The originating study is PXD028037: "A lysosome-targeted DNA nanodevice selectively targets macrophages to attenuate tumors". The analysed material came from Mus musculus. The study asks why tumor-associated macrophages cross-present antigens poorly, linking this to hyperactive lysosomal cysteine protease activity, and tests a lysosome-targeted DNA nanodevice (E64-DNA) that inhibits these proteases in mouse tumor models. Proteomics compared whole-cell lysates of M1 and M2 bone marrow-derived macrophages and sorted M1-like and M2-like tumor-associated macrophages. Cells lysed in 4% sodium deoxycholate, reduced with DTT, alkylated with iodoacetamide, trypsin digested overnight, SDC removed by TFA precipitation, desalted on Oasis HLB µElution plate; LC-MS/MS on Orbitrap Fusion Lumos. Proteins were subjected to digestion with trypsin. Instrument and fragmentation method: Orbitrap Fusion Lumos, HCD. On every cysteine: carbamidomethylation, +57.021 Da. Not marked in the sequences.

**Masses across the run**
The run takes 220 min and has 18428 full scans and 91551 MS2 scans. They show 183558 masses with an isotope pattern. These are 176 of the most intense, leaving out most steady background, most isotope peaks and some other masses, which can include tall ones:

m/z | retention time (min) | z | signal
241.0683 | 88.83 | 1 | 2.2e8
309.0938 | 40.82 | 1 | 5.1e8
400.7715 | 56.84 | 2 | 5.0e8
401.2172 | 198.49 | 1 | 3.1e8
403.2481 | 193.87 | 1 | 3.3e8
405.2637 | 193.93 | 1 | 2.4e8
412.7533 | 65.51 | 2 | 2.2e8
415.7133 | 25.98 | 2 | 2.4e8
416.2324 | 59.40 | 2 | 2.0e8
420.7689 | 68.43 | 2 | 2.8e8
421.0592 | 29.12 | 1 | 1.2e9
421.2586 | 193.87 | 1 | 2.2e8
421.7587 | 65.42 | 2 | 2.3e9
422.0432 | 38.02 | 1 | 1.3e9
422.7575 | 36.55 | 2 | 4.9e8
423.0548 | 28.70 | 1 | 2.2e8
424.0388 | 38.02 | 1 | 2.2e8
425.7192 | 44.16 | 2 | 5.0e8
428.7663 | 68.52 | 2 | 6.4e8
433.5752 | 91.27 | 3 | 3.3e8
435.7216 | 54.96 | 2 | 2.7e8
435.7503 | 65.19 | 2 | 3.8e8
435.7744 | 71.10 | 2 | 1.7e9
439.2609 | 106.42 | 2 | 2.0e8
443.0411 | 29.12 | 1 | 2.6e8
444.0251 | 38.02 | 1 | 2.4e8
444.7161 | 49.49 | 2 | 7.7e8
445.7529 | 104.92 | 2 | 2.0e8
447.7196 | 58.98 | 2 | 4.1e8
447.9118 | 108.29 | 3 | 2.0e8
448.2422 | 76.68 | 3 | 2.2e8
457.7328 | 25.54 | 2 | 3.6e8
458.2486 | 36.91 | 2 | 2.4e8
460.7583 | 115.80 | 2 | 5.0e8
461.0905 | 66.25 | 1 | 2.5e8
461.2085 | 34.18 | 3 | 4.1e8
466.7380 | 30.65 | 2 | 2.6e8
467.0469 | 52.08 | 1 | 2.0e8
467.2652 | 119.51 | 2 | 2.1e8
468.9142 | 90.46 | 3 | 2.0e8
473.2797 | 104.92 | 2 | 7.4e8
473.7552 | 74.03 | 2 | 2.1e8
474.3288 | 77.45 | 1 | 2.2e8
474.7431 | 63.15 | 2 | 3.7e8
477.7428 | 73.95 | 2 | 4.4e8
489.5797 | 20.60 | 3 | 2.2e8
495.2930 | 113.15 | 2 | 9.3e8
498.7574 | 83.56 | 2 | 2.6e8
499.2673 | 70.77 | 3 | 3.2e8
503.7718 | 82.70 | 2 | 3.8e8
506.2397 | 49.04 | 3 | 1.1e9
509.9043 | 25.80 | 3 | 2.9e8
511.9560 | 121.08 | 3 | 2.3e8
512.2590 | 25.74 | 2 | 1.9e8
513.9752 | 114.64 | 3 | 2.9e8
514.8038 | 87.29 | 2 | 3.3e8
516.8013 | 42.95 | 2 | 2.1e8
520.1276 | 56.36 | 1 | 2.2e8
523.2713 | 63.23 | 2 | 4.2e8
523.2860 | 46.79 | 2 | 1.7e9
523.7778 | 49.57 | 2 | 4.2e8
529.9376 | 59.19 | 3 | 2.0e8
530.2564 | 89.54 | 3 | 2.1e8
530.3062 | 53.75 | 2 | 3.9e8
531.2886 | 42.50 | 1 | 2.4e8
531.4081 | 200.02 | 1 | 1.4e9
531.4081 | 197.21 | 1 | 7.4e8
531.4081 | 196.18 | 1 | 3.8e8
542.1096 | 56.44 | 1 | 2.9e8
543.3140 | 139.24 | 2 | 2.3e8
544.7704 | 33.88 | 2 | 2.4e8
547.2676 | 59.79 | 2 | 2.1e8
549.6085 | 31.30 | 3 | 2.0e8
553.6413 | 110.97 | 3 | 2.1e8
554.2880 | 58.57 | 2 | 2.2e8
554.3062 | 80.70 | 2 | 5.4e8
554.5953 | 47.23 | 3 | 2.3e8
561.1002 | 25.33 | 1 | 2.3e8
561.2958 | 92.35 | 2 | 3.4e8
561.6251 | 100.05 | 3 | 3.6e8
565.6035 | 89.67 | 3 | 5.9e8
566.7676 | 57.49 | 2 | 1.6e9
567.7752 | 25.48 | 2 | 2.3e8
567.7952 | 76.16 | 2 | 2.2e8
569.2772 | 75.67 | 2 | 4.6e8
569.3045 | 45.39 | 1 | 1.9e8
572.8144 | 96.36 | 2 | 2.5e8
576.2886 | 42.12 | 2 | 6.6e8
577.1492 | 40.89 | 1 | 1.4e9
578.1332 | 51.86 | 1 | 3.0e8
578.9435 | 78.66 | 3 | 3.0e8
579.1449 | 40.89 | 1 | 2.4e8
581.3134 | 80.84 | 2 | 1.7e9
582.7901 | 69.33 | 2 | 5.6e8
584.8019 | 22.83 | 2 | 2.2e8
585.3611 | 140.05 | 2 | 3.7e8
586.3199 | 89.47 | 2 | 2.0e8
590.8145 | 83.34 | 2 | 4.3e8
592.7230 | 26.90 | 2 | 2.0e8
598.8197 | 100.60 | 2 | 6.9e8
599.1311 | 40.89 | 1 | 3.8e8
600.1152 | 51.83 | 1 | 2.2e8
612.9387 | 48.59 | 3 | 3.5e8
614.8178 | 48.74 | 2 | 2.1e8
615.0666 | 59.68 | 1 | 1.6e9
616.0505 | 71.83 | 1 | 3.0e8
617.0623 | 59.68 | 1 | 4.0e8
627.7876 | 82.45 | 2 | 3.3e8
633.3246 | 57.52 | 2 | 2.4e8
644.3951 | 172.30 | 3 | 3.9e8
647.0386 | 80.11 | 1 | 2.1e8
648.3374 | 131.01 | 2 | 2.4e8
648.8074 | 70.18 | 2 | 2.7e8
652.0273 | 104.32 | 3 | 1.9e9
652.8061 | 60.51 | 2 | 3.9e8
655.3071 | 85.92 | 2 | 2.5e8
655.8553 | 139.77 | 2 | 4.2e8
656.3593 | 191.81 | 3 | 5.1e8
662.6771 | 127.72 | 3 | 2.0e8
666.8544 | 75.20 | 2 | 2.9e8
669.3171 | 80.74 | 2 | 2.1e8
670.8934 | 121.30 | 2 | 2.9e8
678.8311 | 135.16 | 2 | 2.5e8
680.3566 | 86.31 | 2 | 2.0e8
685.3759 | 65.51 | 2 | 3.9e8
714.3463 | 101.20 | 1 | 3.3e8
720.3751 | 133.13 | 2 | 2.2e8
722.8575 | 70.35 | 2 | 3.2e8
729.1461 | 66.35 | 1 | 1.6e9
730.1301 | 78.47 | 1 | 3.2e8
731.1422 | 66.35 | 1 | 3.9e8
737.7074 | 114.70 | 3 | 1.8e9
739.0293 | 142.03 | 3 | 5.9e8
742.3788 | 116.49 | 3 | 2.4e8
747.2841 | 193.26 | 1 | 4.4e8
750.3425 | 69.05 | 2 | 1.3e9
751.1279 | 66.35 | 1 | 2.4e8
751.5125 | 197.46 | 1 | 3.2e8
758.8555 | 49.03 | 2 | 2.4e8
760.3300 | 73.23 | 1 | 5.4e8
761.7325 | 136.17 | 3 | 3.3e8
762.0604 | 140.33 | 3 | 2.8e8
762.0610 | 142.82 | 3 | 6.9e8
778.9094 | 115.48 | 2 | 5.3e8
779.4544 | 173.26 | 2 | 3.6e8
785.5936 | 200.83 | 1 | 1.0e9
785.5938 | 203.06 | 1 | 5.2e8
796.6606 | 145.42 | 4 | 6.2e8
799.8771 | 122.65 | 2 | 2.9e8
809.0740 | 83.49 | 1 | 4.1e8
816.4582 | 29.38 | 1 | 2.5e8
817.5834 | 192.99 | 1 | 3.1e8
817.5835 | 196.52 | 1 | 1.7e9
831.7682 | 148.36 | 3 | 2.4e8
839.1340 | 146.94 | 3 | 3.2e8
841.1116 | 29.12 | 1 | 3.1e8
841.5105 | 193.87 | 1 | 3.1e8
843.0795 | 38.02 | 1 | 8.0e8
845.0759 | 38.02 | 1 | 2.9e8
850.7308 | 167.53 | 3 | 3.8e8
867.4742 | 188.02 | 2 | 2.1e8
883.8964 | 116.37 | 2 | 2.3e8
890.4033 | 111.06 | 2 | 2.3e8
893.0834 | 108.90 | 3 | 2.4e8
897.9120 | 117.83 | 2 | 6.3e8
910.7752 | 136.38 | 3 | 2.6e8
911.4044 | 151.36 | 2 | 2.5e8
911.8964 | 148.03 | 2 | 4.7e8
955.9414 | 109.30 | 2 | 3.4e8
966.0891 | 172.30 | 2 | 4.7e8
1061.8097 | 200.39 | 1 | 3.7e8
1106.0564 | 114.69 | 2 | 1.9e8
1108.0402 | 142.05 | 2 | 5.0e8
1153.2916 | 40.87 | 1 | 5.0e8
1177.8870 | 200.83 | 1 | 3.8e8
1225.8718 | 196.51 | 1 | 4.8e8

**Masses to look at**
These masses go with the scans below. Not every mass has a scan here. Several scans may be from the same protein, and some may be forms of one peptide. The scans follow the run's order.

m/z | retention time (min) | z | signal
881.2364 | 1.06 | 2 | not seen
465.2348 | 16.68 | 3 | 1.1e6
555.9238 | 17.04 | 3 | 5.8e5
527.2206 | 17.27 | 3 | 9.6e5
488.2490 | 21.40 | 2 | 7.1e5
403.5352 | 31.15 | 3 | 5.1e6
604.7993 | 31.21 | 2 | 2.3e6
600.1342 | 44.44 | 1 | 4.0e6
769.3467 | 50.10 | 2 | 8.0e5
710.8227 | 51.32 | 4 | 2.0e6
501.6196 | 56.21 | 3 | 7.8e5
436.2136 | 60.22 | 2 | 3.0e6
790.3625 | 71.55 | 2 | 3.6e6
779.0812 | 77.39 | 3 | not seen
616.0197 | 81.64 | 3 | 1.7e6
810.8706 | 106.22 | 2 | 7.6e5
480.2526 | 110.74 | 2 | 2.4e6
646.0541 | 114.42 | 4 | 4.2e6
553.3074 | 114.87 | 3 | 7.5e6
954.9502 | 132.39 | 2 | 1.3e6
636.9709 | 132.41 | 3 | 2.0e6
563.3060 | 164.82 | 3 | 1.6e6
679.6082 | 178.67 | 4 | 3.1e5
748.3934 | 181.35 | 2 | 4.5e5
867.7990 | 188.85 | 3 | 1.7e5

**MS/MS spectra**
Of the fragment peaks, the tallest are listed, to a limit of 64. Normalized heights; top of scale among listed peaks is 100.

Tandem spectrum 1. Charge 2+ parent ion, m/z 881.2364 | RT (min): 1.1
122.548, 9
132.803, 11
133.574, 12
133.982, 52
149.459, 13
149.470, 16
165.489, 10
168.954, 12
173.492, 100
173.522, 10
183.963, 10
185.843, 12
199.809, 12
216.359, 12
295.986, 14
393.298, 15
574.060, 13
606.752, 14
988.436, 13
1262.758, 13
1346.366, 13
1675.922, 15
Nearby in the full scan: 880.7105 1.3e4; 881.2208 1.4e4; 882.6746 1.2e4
Fragment assignments: none
Interpretation: unassigned

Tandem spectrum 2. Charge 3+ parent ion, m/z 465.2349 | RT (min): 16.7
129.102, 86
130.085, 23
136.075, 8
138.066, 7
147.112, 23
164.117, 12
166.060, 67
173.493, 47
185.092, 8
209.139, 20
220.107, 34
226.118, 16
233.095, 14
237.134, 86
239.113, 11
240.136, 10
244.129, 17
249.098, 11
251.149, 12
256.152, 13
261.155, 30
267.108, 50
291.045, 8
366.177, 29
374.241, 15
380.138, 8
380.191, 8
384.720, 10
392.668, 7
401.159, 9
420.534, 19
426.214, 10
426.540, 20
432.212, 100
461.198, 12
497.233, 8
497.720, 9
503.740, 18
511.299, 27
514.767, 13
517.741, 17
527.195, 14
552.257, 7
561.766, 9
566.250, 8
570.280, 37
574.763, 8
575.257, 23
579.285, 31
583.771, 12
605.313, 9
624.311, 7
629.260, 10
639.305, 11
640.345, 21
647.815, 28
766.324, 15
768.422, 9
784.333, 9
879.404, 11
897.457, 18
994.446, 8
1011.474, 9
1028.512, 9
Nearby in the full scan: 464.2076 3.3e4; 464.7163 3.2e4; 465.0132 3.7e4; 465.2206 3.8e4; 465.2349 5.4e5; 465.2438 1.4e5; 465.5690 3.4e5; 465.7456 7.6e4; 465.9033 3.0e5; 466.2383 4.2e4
Fragment assignments: 432.212 -> y10+++ | 237.134 -> b2+ | 129.102 -> y1-H2O+ | 570.280 -> y9-H2O++ | 579.285 -> y9++ | 261.155 -> y2+ | 366.177 -> b3+ | 647.815 -> y10++ | 511.299 -> y4+ | 147.112 -> y1+ | 130.085 -> y1-NH3+ | 640.345 -> y5+ | 209.139 -> a2+ | 244.129 -> y2-NH3+ | 374.241 -> y3+ | 514.767 -> y8++ | 256.152 -> y4++ | 639.305 -> y10-NH3++ | 384.720 -> y6++ | 1011.474 -> y8-NH3+ | 1028.512 -> y8+ | 768.422 -> y6+ | 380.191 -> int EHL
Interpretation: VHEMEKEHLNK
Match confidence: 99%

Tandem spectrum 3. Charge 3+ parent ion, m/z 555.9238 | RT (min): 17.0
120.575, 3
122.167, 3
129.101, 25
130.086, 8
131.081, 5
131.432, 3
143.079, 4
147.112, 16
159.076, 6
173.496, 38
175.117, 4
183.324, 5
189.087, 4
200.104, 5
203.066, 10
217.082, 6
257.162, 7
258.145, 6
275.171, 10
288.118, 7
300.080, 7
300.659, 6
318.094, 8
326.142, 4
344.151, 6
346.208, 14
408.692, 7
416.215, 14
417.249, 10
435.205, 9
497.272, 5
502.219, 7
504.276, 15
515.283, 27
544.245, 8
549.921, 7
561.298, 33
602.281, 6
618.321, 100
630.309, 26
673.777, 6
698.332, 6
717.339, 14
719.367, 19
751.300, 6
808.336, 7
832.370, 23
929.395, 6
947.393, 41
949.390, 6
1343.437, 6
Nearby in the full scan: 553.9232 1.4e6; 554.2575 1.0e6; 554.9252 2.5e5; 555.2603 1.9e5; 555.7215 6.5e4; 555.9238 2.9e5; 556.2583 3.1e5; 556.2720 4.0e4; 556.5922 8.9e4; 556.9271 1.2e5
Fragment assignments: 618.321 -> y7+ | 947.393 -> b9+ | 561.298 -> y6+ | 515.283 -> b5+ | 630.309 -> b6+ | 129.101 -> y1-H2O+ | 832.370 -> b8+ | 719.367 -> y8+ | 147.112 -> y1+ | 504.276 -> y5+ | 416.215 -> b4+ | 346.208 -> y3+ | 717.339 -> b7+ | 275.171 -> y2+ | 203.066 -> int DS | 417.249 -> y4+ | 318.094 -> int DSD | 130.086 -> y1-NH3+ | 549.921 -> precursor-H2O+++ | 288.118 -> int SAE | 300.080 -> int DSD-H2O | 257.162 -> y2-H2O+ | 408.692 -> y9-H2O++ | 217.082 -> int DT | 258.145 -> b5++ | 159.076 -> int SA | 300.659 -> y7-H2O++ | 200.104 -> int AQ | 497.272 -> b5-H2O+ | 131.081 -> int SA-CO | 189.087 -> int DT-CO
Interpretation: KSAEVDSDDTGGSAAQK
Match confidence: 99%

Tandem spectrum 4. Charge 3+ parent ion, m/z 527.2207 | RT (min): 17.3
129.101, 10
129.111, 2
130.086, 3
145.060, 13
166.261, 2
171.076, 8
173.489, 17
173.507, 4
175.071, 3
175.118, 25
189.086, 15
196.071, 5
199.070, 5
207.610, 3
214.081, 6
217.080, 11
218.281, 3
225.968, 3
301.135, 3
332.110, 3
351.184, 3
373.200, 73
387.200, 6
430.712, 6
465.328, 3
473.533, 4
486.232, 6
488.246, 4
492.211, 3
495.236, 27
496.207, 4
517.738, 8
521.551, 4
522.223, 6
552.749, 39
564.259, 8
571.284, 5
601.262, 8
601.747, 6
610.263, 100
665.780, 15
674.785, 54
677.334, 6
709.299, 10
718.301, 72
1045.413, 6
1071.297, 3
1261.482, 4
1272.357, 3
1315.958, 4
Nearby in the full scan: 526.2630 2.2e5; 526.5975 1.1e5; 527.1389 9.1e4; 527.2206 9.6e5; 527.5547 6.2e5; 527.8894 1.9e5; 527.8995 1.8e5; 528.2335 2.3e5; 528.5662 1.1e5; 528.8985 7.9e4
Fragment assignments: 610.263 -> y10++ | 373.200 -> y6++ | 718.301 -> y12++ | 674.785 -> y11++ | 552.749 -> y9++ | 495.236 -> y8++ | 175.118 -> y1+ | 665.780 -> y11-H2O++ | 189.086 -> int SE-CO | 145.060 -> b2+ | 217.080 -> int SE | 709.299 -> y12-H2O++ | 601.262 -> y10-H2O++ | 601.747 -> y10-NH3++ | 430.712 -> y7++ | 214.081 -> b3-H2O+ | 387.200 -> y3+ | 486.232 -> y8-H2O++ | 199.070 -> int SE-H2O | 488.246 -> y4+ | 521.551 -> precursor-NH3+++ | 332.110 -> int SED | 175.071 -> int SS
Interpretation: GSSEDDEDTRTPDR
Match confidence: 99%

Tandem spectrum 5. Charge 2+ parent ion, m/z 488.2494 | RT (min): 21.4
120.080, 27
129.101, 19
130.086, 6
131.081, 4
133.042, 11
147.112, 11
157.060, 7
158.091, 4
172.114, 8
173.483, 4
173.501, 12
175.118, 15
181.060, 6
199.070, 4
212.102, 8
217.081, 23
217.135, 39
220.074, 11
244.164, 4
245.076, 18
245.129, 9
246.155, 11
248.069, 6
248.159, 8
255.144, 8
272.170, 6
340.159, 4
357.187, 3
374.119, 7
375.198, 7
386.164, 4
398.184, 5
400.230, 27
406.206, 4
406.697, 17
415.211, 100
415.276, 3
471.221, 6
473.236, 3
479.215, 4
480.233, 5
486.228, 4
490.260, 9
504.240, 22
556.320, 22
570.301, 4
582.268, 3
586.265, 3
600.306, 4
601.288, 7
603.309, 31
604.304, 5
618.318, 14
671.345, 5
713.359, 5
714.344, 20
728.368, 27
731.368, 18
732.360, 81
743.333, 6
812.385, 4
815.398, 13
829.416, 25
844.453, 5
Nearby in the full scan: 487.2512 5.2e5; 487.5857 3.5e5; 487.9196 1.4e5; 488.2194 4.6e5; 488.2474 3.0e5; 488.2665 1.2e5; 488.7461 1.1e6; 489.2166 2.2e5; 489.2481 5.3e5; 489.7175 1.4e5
Fragment assignments: 217.135 -> a2+ | 603.309 -> y5+ | 714.344 -> y6-NH3+ | 129.101 -> y1-H2O+ | 731.368 -> y6+ | 147.112 -> y1+ | 245.129 -> b2+ | 130.086 -> y1-NH3+ | 713.359 -> y6-H2O+ | 844.453 -> y7+ | 357.187 -> y6-H2O++
Interpretation: MLQEQQAK
Match confidence: 98%
Likely co-fragmented peptide: FPNQNQTK/2 at m/z 488.75, with 248.159 -> y2+ | 490.260 -> y4+ | 618.318 -> y5+ | 732.360 -> y6+ | 829.416 -> y7+

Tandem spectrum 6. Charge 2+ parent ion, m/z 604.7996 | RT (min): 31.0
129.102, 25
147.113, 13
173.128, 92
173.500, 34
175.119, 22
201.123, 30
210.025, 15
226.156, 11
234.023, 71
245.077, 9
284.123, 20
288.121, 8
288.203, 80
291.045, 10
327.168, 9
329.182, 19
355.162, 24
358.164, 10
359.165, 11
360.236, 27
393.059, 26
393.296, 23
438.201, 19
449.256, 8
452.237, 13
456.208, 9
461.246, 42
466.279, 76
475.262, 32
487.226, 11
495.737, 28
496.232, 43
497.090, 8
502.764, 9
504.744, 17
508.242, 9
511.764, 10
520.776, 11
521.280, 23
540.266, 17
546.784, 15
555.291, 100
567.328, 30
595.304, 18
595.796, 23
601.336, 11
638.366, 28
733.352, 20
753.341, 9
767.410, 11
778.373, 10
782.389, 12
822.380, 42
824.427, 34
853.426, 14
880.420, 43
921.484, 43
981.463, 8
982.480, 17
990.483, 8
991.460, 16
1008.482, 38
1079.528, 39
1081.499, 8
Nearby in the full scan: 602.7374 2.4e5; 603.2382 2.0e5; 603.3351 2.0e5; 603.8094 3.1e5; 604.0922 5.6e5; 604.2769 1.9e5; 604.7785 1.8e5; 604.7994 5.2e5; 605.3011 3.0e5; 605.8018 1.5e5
Fragment assignments: 466.279 -> y4+ | 921.484 -> y9+ | 461.246 -> y9++ | 824.427 -> y8+ | 567.328 -> y5+ | 638.366 -> y6+ | 355.162 -> int PGEA | 595.796 -> precursor-H2O++ | 175.119 -> y1+ | 284.123 -> int PGE | 452.237 -> y9-H2O++ | 767.410 -> y7+ | 511.764 -> y10++ | 456.208 -> int PGEAT | 502.764 -> y10-H2O++ | 288.121 -> b3+ | 449.256 -> y4-NH3+
Interpretation: ADTPGEATPPPR
Match confidence: 99%

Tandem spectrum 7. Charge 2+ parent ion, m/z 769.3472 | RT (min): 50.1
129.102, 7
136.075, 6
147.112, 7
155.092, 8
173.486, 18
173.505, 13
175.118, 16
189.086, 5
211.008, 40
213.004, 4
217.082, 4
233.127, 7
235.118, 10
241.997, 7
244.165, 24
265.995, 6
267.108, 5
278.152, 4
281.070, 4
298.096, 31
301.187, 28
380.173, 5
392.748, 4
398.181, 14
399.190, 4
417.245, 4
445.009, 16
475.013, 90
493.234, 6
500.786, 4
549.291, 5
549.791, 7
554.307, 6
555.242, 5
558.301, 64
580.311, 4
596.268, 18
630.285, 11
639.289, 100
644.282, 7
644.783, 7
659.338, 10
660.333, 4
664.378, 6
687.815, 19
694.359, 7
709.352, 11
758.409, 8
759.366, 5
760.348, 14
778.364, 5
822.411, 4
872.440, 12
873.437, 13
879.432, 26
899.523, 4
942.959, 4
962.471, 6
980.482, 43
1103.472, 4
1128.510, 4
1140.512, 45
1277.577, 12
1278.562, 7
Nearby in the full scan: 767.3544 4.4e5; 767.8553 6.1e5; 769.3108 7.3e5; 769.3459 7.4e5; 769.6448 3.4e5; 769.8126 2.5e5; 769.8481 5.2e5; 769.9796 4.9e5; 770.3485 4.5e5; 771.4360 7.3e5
Fragment assignments: 639.289 -> y12++ | 1140.512 -> y11+ | 980.482 -> y10+ | 879.432 -> y9+ | 687.815 -> y13++ | 175.118 -> y1+ | 760.348 -> precursor-H2O++ | 398.181 -> b3+ | 1277.577 -> y12+ | 630.285 -> y12-H2O++ | 233.127 -> a2+ | 694.359 -> y6+ | 136.075 -> imm Y | 962.471 -> y10-H2O+ | 380.173 -> b3-H2O+ | 822.411 -> y8+
Interpretation: YPHCTGGAAGYIDR
Match confidence: 99%

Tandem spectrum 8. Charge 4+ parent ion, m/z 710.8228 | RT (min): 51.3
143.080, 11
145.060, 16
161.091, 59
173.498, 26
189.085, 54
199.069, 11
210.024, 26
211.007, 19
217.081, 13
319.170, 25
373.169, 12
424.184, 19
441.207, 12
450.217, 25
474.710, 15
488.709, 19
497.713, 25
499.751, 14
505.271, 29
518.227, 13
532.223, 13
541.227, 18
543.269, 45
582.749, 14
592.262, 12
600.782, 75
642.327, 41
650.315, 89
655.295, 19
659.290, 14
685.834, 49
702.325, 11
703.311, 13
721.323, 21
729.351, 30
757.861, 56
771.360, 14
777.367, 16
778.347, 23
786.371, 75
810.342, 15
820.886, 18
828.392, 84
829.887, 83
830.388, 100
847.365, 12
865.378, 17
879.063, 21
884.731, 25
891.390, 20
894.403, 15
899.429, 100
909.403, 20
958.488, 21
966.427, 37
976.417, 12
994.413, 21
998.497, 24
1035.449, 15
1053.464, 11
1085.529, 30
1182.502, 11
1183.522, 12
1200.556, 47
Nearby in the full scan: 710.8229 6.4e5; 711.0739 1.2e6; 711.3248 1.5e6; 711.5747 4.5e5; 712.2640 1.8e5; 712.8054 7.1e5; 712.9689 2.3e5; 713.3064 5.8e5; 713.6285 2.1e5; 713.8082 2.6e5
Fragment assignments: 899.429 -> y9+ | 830.388 -> y18++ M+1 | 650.315 -> y13++ | 828.392 -> y8+ | 829.887 -> y18++ | 600.782 -> y12++ | 786.371 -> y17++ | 161.091 -> a2+ | 757.861 -> y16++ | 189.085 -> b2+ | 685.834 -> y14++ | 1200.556 -> y12+ | 543.269 -> y11++ | 642.327 -> y6+ | 966.427 -> b11+ | 1085.529 -> y11+ | 729.351 -> y15++ | 505.271 -> y5+ | 319.170 -> y3+ | 450.217 -> y9++ | 884.731 -> y29+++ | 998.497 -> y10+ | 891.390 -> b10-H2O+ | 909.403 -> b10+ | 820.886 -> y18-H2O++ | 145.060 -> int GS | 777.367 -> y17-H2O++ | 810.342 -> b9+ | 474.710 -> b11-H2O++ | 894.403 -> y19++ | 1035.449 -> b24++ | 499.751 -> y10++ | 582.749 -> b13-H2O++ | 518.227 -> b12-H2O++ | 217.081 -> int SE | 1183.522 -> y12-NH3+ | 592.262 -> y12-NH3++ | 373.169 -> int VGSE | 1182.502 -> b13+ | 1053.464 -> b12+ | 199.069 -> int SE-H2O
Interpretation: TSPADHGGSVGSESGGSAVDSVAGEHSVSGR
Match confidence: 99%

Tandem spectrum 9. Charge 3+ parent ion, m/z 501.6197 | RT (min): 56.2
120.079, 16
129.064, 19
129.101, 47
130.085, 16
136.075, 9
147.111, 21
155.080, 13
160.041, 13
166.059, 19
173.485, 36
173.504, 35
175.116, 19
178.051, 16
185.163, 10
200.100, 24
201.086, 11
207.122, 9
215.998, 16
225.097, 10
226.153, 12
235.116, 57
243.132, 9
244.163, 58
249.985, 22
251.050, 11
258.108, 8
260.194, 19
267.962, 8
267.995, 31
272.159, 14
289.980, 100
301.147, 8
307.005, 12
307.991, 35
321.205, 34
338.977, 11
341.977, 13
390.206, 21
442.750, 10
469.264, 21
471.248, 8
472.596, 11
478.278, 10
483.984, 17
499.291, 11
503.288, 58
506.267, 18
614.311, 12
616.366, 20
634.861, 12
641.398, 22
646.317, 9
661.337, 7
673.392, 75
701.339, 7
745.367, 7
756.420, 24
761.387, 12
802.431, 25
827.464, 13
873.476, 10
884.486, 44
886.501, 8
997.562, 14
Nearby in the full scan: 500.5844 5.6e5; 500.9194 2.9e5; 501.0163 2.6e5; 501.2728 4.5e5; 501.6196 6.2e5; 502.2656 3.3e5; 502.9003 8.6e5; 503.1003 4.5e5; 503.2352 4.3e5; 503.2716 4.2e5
Fragment assignments: 235.116 -> b2+ | 129.101 -> y1-H2O+ | 884.486 -> y9+ | 321.205 -> y6++ | 756.420 -> y7+ | 641.398 -> y6+ | 469.264 -> y14+++ | 147.111 -> y1+ | 260.194 -> y2+ | 506.267 -> b5+ | 130.085 -> y1-NH3+ | 272.159 -> int SAL | 997.562 -> y10+ | 827.464 -> y8+ | 634.861 -> y13++ | 499.291 -> y10++ | 442.750 -> y9++ | 207.122 -> a2+ | 258.108 -> int ADA
Interpretation: PHSALLGADARPGLK
Match confidence: 99%

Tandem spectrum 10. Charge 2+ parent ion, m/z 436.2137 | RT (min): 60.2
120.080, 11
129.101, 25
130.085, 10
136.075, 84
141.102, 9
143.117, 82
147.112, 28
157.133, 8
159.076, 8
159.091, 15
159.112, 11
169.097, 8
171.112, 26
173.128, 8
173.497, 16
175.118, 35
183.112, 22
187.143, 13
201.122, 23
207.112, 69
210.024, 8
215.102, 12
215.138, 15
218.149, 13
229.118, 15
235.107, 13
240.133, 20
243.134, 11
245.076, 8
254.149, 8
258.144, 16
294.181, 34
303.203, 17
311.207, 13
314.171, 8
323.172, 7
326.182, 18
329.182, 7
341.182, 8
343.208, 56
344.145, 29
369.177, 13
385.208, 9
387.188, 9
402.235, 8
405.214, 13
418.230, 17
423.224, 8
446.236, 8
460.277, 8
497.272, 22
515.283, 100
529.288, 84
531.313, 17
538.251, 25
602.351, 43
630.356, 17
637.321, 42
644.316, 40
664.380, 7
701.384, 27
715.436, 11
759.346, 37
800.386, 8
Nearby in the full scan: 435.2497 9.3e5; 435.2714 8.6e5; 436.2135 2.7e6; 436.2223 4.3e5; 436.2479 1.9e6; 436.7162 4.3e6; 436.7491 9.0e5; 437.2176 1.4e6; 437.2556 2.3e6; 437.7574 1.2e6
Fragment assignments: 136.075 -> imm Y | 207.112 -> a2+ | 637.321 -> y5+ | 294.181 -> y2+ | 147.112 -> y1+ | 129.101 -> y1-H2O+ | 538.251 -> y4+ | 405.214 -> y3-H2O+ | 235.107 -> b2+ | 120.080 -> imm F | 130.085 -> y1-NH3+ | 423.224 -> y3+ | 800.386 -> y6+
Interpretation: AYVDEFK
Match confidence: 99%
Likely co-fragmented peptide: LDDWPAR/2 at m/z 436.72, with 175.118 -> y1+ | 229.118 -> b2+ | 343.208 -> y3+ | 344.145 -> b3+ | 529.288 -> y4+ | 644.316 -> y5+ | 759.346 -> y6+

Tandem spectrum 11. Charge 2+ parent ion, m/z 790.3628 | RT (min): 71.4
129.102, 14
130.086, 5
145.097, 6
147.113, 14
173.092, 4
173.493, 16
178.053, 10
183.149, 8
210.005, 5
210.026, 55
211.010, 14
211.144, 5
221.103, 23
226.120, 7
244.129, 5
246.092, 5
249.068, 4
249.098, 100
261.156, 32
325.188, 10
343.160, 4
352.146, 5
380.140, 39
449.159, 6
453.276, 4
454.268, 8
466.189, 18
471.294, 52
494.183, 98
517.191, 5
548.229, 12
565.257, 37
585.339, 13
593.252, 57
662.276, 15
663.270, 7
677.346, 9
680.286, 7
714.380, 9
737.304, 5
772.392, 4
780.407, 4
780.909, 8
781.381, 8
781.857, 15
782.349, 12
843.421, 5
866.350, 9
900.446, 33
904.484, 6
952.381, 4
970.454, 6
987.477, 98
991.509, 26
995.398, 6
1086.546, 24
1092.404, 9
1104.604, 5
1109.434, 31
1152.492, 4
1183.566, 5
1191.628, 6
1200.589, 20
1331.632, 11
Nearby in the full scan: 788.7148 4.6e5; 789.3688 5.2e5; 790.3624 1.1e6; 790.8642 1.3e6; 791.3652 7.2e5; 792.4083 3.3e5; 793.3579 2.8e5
Fragment assignments: 249.098 -> b2+ | 494.183 -> b4+ | 987.477 -> y9+ | 593.252 -> b5+ | 471.294 -> y4+ | 380.140 -> b3+ | 565.257 -> a5+ | 900.446 -> y8+ | 261.156 -> y2+ | 1109.434 -> b10+ | 1086.546 -> y10+ | 221.103 -> a2+ | 1200.589 -> y11+ | 466.189 -> a4+ | 781.857 -> precursor-NH3++ | 662.276 -> b6-H2O+ | 129.102 -> y1-H2O+ | 147.113 -> y1+ | 585.339 -> y5+ | 1331.632 -> y12+ | 325.188 -> int NPL | 1092.404 -> b10-NH3+ | 866.350 -> b8+ | 714.380 -> y6+ | 183.149 -> int PL-CO | 454.268 -> y4-NH3+ | 680.286 -> b6+ | 970.454 -> y9-NH3+ | 995.398 -> b9+ | 1183.566 -> y11-NH3+ | 211.144 -> int PL | 352.146 -> a3+ | 130.086 -> y1-NH3+ | 737.304 -> b7+ | 843.421 -> y7+ | 244.129 -> y2-NH3+ | 246.092 -> int MN
Interpretation: [Gln->pyro-Glu]-QHMNVSGEENPLNK
Match confidence: 99%

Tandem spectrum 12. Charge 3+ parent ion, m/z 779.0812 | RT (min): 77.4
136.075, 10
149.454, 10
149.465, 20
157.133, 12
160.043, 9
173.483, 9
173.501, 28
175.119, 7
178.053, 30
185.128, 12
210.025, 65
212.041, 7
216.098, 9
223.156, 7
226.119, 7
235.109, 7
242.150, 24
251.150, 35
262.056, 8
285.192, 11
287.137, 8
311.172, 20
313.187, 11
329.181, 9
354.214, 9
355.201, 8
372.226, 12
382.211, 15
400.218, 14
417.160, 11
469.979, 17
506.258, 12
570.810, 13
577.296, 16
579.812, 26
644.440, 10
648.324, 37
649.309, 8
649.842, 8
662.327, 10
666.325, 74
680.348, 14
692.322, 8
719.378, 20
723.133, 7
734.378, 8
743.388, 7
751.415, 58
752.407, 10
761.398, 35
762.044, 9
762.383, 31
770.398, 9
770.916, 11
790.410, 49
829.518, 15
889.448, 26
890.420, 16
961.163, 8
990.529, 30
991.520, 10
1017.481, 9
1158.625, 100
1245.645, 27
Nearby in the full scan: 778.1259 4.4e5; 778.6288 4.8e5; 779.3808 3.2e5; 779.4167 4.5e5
Fragment assignments: none
Interpretation: unidentified

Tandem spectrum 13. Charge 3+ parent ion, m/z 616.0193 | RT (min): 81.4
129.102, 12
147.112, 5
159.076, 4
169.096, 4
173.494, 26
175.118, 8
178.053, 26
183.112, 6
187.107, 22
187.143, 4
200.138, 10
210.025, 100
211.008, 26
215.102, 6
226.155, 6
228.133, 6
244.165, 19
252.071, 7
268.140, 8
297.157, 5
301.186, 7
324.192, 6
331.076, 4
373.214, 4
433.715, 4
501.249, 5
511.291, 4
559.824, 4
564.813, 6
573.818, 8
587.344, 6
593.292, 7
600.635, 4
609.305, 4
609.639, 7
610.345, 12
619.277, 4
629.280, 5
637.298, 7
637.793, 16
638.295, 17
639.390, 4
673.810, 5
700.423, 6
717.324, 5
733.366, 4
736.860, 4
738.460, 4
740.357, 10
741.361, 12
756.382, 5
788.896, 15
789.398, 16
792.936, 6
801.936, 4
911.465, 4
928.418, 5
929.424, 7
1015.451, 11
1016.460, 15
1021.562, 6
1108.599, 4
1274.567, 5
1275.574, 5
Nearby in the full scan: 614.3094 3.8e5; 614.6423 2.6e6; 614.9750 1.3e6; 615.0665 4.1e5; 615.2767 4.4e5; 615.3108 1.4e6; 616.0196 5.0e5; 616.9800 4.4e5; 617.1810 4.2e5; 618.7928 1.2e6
Fragment assignments: 187.107 -> y3++ | 244.165 -> y2+ | 610.345 -> precursor-NH3+++ | 129.102 -> y1-H2O+ | 573.818 -> b11++ | 564.813 -> b11-H2O++ | 587.344 -> y5+ | 700.423 -> y6+ | 1021.562 -> y9+ | 792.936 -> b15-H2O++ | 226.155 -> b2+ | 147.112 -> y1+ | 297.157 -> int PAQ | 639.390 -> b6+ | 801.936 -> b15++ | 511.291 -> y9++ | 373.214 -> y3+ | 738.460 -> b7+ | 1108.599 -> y10+
Interpretation: KPAQTLVSPSHLLTEPK
Match confidence: 99%

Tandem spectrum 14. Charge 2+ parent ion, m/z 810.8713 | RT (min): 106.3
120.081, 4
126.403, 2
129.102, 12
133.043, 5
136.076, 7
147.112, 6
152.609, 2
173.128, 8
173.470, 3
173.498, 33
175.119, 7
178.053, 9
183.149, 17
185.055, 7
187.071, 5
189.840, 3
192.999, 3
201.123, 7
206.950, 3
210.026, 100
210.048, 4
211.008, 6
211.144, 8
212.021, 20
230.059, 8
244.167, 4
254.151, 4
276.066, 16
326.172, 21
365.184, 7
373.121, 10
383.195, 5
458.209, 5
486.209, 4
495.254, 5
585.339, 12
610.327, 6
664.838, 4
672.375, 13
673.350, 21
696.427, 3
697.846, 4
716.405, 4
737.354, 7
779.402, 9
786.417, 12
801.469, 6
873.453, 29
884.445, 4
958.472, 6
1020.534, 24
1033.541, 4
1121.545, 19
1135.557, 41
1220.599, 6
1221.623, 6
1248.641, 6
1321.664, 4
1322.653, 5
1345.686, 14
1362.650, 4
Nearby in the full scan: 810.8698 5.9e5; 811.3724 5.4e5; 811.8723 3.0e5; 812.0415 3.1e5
Fragment assignments: 1135.557 -> y10+ | 873.453 -> y8+ | 1020.534 -> y9+ | 673.350 -> y12++ | 326.172 -> int DPI | 276.066 -> b2+ | 1345.686 -> y12+ | 672.375 -> y6+ | 585.339 -> y5+ | 786.417 -> y7+ | 373.121 -> b3+ | 175.119 -> y1+ | 1248.641 -> y11+ | 133.043 -> a1+ | 458.209 -> a4+ | 486.209 -> b4+ | 664.838 -> y12-NH3++ | 120.081 -> imm F
Interpretation: CDPIDFSNSPEALR
Match confidence: 99%

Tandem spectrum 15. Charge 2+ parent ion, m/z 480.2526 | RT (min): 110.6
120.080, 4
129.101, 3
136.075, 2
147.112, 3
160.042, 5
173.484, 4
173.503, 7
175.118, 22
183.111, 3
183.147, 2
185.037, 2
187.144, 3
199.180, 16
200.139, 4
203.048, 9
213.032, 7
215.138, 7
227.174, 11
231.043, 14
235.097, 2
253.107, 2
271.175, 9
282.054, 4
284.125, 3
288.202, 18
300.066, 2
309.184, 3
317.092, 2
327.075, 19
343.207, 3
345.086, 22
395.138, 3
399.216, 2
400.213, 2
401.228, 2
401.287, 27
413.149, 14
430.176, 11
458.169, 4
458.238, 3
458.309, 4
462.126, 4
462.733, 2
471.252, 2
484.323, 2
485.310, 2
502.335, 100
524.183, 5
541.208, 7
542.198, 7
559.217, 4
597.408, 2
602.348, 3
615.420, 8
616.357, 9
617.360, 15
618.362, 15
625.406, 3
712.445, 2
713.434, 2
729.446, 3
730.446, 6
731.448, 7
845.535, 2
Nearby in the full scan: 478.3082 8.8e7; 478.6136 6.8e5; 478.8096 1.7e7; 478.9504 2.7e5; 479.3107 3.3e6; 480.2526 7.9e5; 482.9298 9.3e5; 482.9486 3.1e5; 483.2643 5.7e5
Fragment assignments: none
Interpretation: unknown

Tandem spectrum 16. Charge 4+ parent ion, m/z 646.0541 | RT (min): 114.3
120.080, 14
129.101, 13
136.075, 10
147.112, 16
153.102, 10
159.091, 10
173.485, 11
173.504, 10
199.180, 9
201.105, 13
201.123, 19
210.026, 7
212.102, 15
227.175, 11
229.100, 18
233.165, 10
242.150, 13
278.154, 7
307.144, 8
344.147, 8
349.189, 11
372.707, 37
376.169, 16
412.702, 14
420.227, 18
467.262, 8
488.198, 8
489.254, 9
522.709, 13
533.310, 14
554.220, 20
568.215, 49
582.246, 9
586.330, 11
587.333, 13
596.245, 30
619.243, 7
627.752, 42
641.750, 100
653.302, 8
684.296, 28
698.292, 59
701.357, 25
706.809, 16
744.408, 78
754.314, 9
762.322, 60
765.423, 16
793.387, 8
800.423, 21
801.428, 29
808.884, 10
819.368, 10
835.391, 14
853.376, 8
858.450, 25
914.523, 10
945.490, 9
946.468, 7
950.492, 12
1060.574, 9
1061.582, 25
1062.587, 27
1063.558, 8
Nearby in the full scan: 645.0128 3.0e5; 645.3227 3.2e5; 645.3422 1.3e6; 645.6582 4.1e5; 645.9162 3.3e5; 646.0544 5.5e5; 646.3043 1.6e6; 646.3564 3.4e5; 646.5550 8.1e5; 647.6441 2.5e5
Fragment assignments: 641.750 -> b10++ | 744.408 -> y7+ | 762.322 -> b12++ | 698.292 -> b11++ | 568.215 -> b9++ | 372.707 -> y7++ | 858.450 -> y8+ | 201.123 -> a2+ | 420.227 -> y4+ | 147.112 -> y1+ | 212.102 -> int NP | 533.310 -> y5+ | 120.080 -> imm F | 242.150 -> int IQ | 129.101 -> y1-H2O+ | 349.189 -> y3+ | 945.490 -> y9+ | 488.198 -> b8++ | 467.262 -> int PNIAA | 853.376 -> b14-H2O++ | 278.154 -> y2+
Interpretation: DLENHHNDCFIQLSNPNIAAMK
Match confidence: 99%

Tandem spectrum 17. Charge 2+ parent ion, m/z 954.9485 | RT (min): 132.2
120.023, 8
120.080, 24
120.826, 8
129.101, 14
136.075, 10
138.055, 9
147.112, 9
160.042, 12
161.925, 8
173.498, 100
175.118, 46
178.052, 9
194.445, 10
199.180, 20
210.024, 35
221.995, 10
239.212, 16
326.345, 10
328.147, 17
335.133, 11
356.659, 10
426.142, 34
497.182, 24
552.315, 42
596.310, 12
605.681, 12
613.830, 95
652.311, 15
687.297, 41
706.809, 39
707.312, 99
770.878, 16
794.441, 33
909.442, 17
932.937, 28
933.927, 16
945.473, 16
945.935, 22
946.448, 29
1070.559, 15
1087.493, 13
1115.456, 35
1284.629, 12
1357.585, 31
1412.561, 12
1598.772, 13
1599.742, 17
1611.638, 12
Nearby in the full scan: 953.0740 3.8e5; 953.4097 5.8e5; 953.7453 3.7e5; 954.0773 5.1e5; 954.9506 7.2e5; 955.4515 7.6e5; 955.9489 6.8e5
Fragment assignments: 613.830 -> y9++ | 175.118 -> y1+ | 552.315 -> y4+ | 1115.456 -> b10+ | 426.142 -> b4+ | 794.441 -> y6+ | 1357.585 -> b12+ | 120.080 -> imm F | 497.182 -> b5+ | 945.935 -> precursor-H2O++ | 1070.559 -> y8+ | 136.075 -> imm Y
Interpretation: [Gln->pyro-Glu]-QPCGAADRFELELTYR
Match confidence: 99%

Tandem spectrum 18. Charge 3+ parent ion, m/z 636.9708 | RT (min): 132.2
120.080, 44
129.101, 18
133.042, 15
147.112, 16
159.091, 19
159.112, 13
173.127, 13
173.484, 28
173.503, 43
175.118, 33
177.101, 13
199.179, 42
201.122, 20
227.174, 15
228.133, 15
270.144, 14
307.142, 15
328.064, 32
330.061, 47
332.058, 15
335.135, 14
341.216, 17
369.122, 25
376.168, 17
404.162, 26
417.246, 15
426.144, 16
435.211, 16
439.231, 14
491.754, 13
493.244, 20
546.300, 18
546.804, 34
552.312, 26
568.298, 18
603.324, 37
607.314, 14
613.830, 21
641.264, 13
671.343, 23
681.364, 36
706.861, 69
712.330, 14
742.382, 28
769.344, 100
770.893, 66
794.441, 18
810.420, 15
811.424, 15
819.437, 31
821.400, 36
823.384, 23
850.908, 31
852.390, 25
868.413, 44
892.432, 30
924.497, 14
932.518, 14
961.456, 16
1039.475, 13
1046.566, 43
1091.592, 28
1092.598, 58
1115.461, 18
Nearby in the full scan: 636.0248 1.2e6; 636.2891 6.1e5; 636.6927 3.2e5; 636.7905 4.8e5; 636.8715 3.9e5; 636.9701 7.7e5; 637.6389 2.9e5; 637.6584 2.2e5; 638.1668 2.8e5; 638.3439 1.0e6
Same neutral mass as scan 17, in a different charge state and at about the same time. Shared peaks include scan 17's b4+, b10+, y1+, y4+, y6+ and y9++.
Fragment assignments: 706.861 -> y11++ | 770.893 -> y13++ | 120.080 -> imm F | 681.364 -> y5+ | 175.118 -> y1+ | 850.908 -> y14++ | 742.382 -> y12++ | 552.312 -> y4+ | 369.122 -> b3+ | 671.343 -> y10++ | 613.830 -> y9++ | 794.441 -> y6+ | 1115.461 -> b10+ | 546.300 -> int RFEL | 426.144 -> b4+ | 133.042 -> imm C(cam) | 439.231 -> y3+
Interpretation: [Gln->pyro-Glu]-QPCGAADRFELELTYR
Match confidence: 99%
Likely co-fragmented peptide: LININVLSVCK/2 at m/z 636.87, with 147.112 -> y1+ | 227.174 -> b2+ | 307.142 -> y2+ | 341.216 -> b3+ | 493.244 -> y4+ | 819.437 -> y7+ | 932.518 -> y8+ | 1046.566 -> y9+

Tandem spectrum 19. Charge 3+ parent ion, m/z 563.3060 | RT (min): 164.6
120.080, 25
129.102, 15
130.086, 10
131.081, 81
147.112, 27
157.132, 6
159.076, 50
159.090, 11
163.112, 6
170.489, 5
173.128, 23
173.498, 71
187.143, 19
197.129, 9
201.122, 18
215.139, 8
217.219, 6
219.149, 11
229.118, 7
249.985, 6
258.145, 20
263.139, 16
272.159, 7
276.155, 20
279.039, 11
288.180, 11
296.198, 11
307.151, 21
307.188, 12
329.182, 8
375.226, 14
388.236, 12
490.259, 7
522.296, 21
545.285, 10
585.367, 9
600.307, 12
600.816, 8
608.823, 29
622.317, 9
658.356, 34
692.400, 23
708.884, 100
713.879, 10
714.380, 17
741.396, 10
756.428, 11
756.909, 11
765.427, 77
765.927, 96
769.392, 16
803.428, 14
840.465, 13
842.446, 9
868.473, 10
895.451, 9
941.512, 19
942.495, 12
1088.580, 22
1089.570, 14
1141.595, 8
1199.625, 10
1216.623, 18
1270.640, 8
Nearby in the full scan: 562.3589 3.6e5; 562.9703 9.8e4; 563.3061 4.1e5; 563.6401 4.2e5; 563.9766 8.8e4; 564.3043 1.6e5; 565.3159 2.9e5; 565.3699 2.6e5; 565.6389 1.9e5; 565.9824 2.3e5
Fragment assignments: none
Interpretation: no confident match

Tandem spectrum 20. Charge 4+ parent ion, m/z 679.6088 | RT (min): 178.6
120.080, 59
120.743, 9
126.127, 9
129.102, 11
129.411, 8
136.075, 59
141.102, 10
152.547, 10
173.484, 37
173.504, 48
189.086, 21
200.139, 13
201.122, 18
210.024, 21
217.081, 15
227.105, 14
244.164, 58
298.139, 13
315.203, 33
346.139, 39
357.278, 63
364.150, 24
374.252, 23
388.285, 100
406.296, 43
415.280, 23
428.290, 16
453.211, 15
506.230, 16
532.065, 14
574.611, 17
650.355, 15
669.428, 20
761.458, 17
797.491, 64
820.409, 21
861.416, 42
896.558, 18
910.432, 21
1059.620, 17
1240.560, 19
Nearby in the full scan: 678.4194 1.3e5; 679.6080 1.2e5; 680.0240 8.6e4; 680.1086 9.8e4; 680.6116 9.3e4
Fragment assignments: 797.491 -> y7+ | 120.080 -> imm F | 136.075 -> imm Y | 244.164 -> y2+ | 346.139 -> b3-H2O+ | 315.203 -> y3+ | 364.150 -> b3+ | 189.086 -> a2+ | 910.432 -> b17++ | 669.428 -> y6+ | 896.558 -> y8+ | 1059.620 -> y9+ | 506.230 -> b5+ | 428.290 -> y4+ | 217.081 -> b2+ | 129.102 -> y1-H2O+
Interpretation: DTFAATASQLHSNVVNYVQQILAPK
Match confidence: 90%

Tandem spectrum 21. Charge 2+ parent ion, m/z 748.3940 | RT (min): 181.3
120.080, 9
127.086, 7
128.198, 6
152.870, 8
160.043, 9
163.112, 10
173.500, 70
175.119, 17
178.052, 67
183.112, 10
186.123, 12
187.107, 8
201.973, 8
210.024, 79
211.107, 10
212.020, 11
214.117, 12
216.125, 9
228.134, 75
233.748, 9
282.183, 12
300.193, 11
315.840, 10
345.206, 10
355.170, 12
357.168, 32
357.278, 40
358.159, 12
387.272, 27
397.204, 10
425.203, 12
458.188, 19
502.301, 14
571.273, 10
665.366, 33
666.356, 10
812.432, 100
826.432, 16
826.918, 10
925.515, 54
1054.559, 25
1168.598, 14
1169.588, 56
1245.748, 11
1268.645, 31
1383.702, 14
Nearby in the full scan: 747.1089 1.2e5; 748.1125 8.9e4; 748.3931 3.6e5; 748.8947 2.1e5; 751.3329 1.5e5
Fragment assignments: 812.432 -> y6+ | 228.134 -> b2+ | 1169.588 -> y9+ | 925.515 -> y7+ | 665.366 -> y5+ | 1268.645 -> y10+ | 387.272 -> y3+ | 1054.559 -> y8+ | 458.188 -> int NVN[Deamidated]E | 175.119 -> y1+ | 502.301 -> y4+ | 425.203 -> b4-NH3+ | 358.159 -> int N[Deamidated]EI | 214.117 -> int NV | 186.123 -> int NV-CO | 211.107 -> b2-NH3+ | 571.273 -> b5+ | 120.080 -> imm F
Interpretation: INVN[Deamidated]EIFYDLVR
Match confidence: 98%

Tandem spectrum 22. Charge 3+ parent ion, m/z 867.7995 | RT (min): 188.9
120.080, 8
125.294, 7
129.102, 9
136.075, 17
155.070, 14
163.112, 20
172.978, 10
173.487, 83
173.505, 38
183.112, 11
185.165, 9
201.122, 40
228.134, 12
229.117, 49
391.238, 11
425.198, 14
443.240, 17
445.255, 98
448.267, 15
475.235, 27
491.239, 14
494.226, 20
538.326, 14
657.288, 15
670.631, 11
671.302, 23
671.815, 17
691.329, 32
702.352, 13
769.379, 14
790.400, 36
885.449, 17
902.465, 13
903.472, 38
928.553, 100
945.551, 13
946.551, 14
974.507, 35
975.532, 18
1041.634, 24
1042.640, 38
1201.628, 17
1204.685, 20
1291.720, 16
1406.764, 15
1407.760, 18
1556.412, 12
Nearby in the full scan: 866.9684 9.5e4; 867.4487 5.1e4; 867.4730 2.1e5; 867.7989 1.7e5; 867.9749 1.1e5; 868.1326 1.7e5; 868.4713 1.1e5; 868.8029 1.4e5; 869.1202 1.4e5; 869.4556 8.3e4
Fragment assignments: 903.472 -> y8+ | 790.400 -> y7+ | 974.507 -> y9+ | 691.329 -> y6+ | 443.240 -> y8-H2O++ | 1201.628 -> y11+ | 885.449 -> b8+ | 769.379 -> b7-NH3+ | 491.239 -> y4+ | 129.102 -> y1-H2O+
Interpretation: LETNTLNVMLGTLNLALVAEQESK
Match confidence: 90%
Likely co-fragmented peptide: EVVDSYLPVILDMIK/2 at m/z 867.47, with 229.117 -> b2+ | 928.553 -> y8+ | 1041.634 -> y9+ | 1204.685 -> y10+ | 1291.720 -> y11+

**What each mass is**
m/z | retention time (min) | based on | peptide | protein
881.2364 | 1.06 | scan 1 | no label | -
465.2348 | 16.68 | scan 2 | VHEMEKEHLNK | Kif5b
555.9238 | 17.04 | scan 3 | KSAEVDSDDTGGSAAQK | Kif5b
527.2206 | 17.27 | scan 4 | GSSEDDEDTRTPDR | Lemd2
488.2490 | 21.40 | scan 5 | MLQEQQAK | Cc2d1b
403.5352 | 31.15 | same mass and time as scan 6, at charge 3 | ADTPGEATPPPR | Mesd
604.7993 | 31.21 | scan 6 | ADTPGEATPPPR | Mesd
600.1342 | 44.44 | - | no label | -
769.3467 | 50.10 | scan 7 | YPHCTGGAAGYIDR | Hgsnat
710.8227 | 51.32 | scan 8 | TSPADHGGSVGSESGGSAVDSVAGEHSVSGR | Ubr4
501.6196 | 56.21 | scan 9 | PHSALLGADARPGLK | Lemd2
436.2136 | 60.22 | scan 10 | AYVDEFK | Rnpep
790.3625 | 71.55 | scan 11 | [Gln->pyro-Glu]-QHMNVSGEENPLNK | Rnpep
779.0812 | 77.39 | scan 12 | no label | -
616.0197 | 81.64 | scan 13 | KPAQTLVSPSHLLTEPK | Cc2d1b
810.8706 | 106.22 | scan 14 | CDPIDFSNSPEALR | Elovl1
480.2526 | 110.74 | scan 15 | no label | -
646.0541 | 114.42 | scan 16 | DLENHHNDCFIQLSNPNIAAMK | Upp1
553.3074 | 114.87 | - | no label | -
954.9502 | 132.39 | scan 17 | [Gln->pyro-Glu]-QPCGAADRFELELTYR | Rnpep
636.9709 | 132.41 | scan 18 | [Gln->pyro-Glu]-QPCGAADRFELELTYR | Rnpep
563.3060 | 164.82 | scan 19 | no label | -
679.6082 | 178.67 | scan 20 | DTFAATASQLHSNVVNYVQQILAPK | Rnpep
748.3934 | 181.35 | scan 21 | INVN[Deamidated]EIFYDLVR | Rap1b (or a close relative)
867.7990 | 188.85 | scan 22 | LETNTLNVMLGTLNLALVAEQESK | Ubr4

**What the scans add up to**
- Scans 2 and 3: 2 peptides of Kinesin-1 heavy chain (Kif5b, Q61768). These scans cover residues 680-690 and 813-829 of its 963 residues.
- Scans 4 and 9: 2 peptides of LEM domain-containing protein 2 (Lemd2, Q6DVA0). These scans cover residues 148-161 and 180-194 of its 511 residues.
- Scans 5 and 13: 2 peptides of Coiled-coil and C2 domain-containing protein 1B (Cc2d1b, Q8BRN9). These scans cover residues 495-511 and 616-623 of its 848 residues.
- Scans 8 and 22: 2 peptides of E3 ubiquitin-protein ligase UBR4 (Ubr4, A2AN08). These scans cover residues 2881-2911 and 4525-4548 of its 5180 residues.
- Scans 10, 11, 17, 18 and 20: 4 peptides of Aminopeptidase B (Rnpep, Q8VCT3). These scans cover residues 128-143, 381-394, 440-446 and 624-648 of its 650 residues.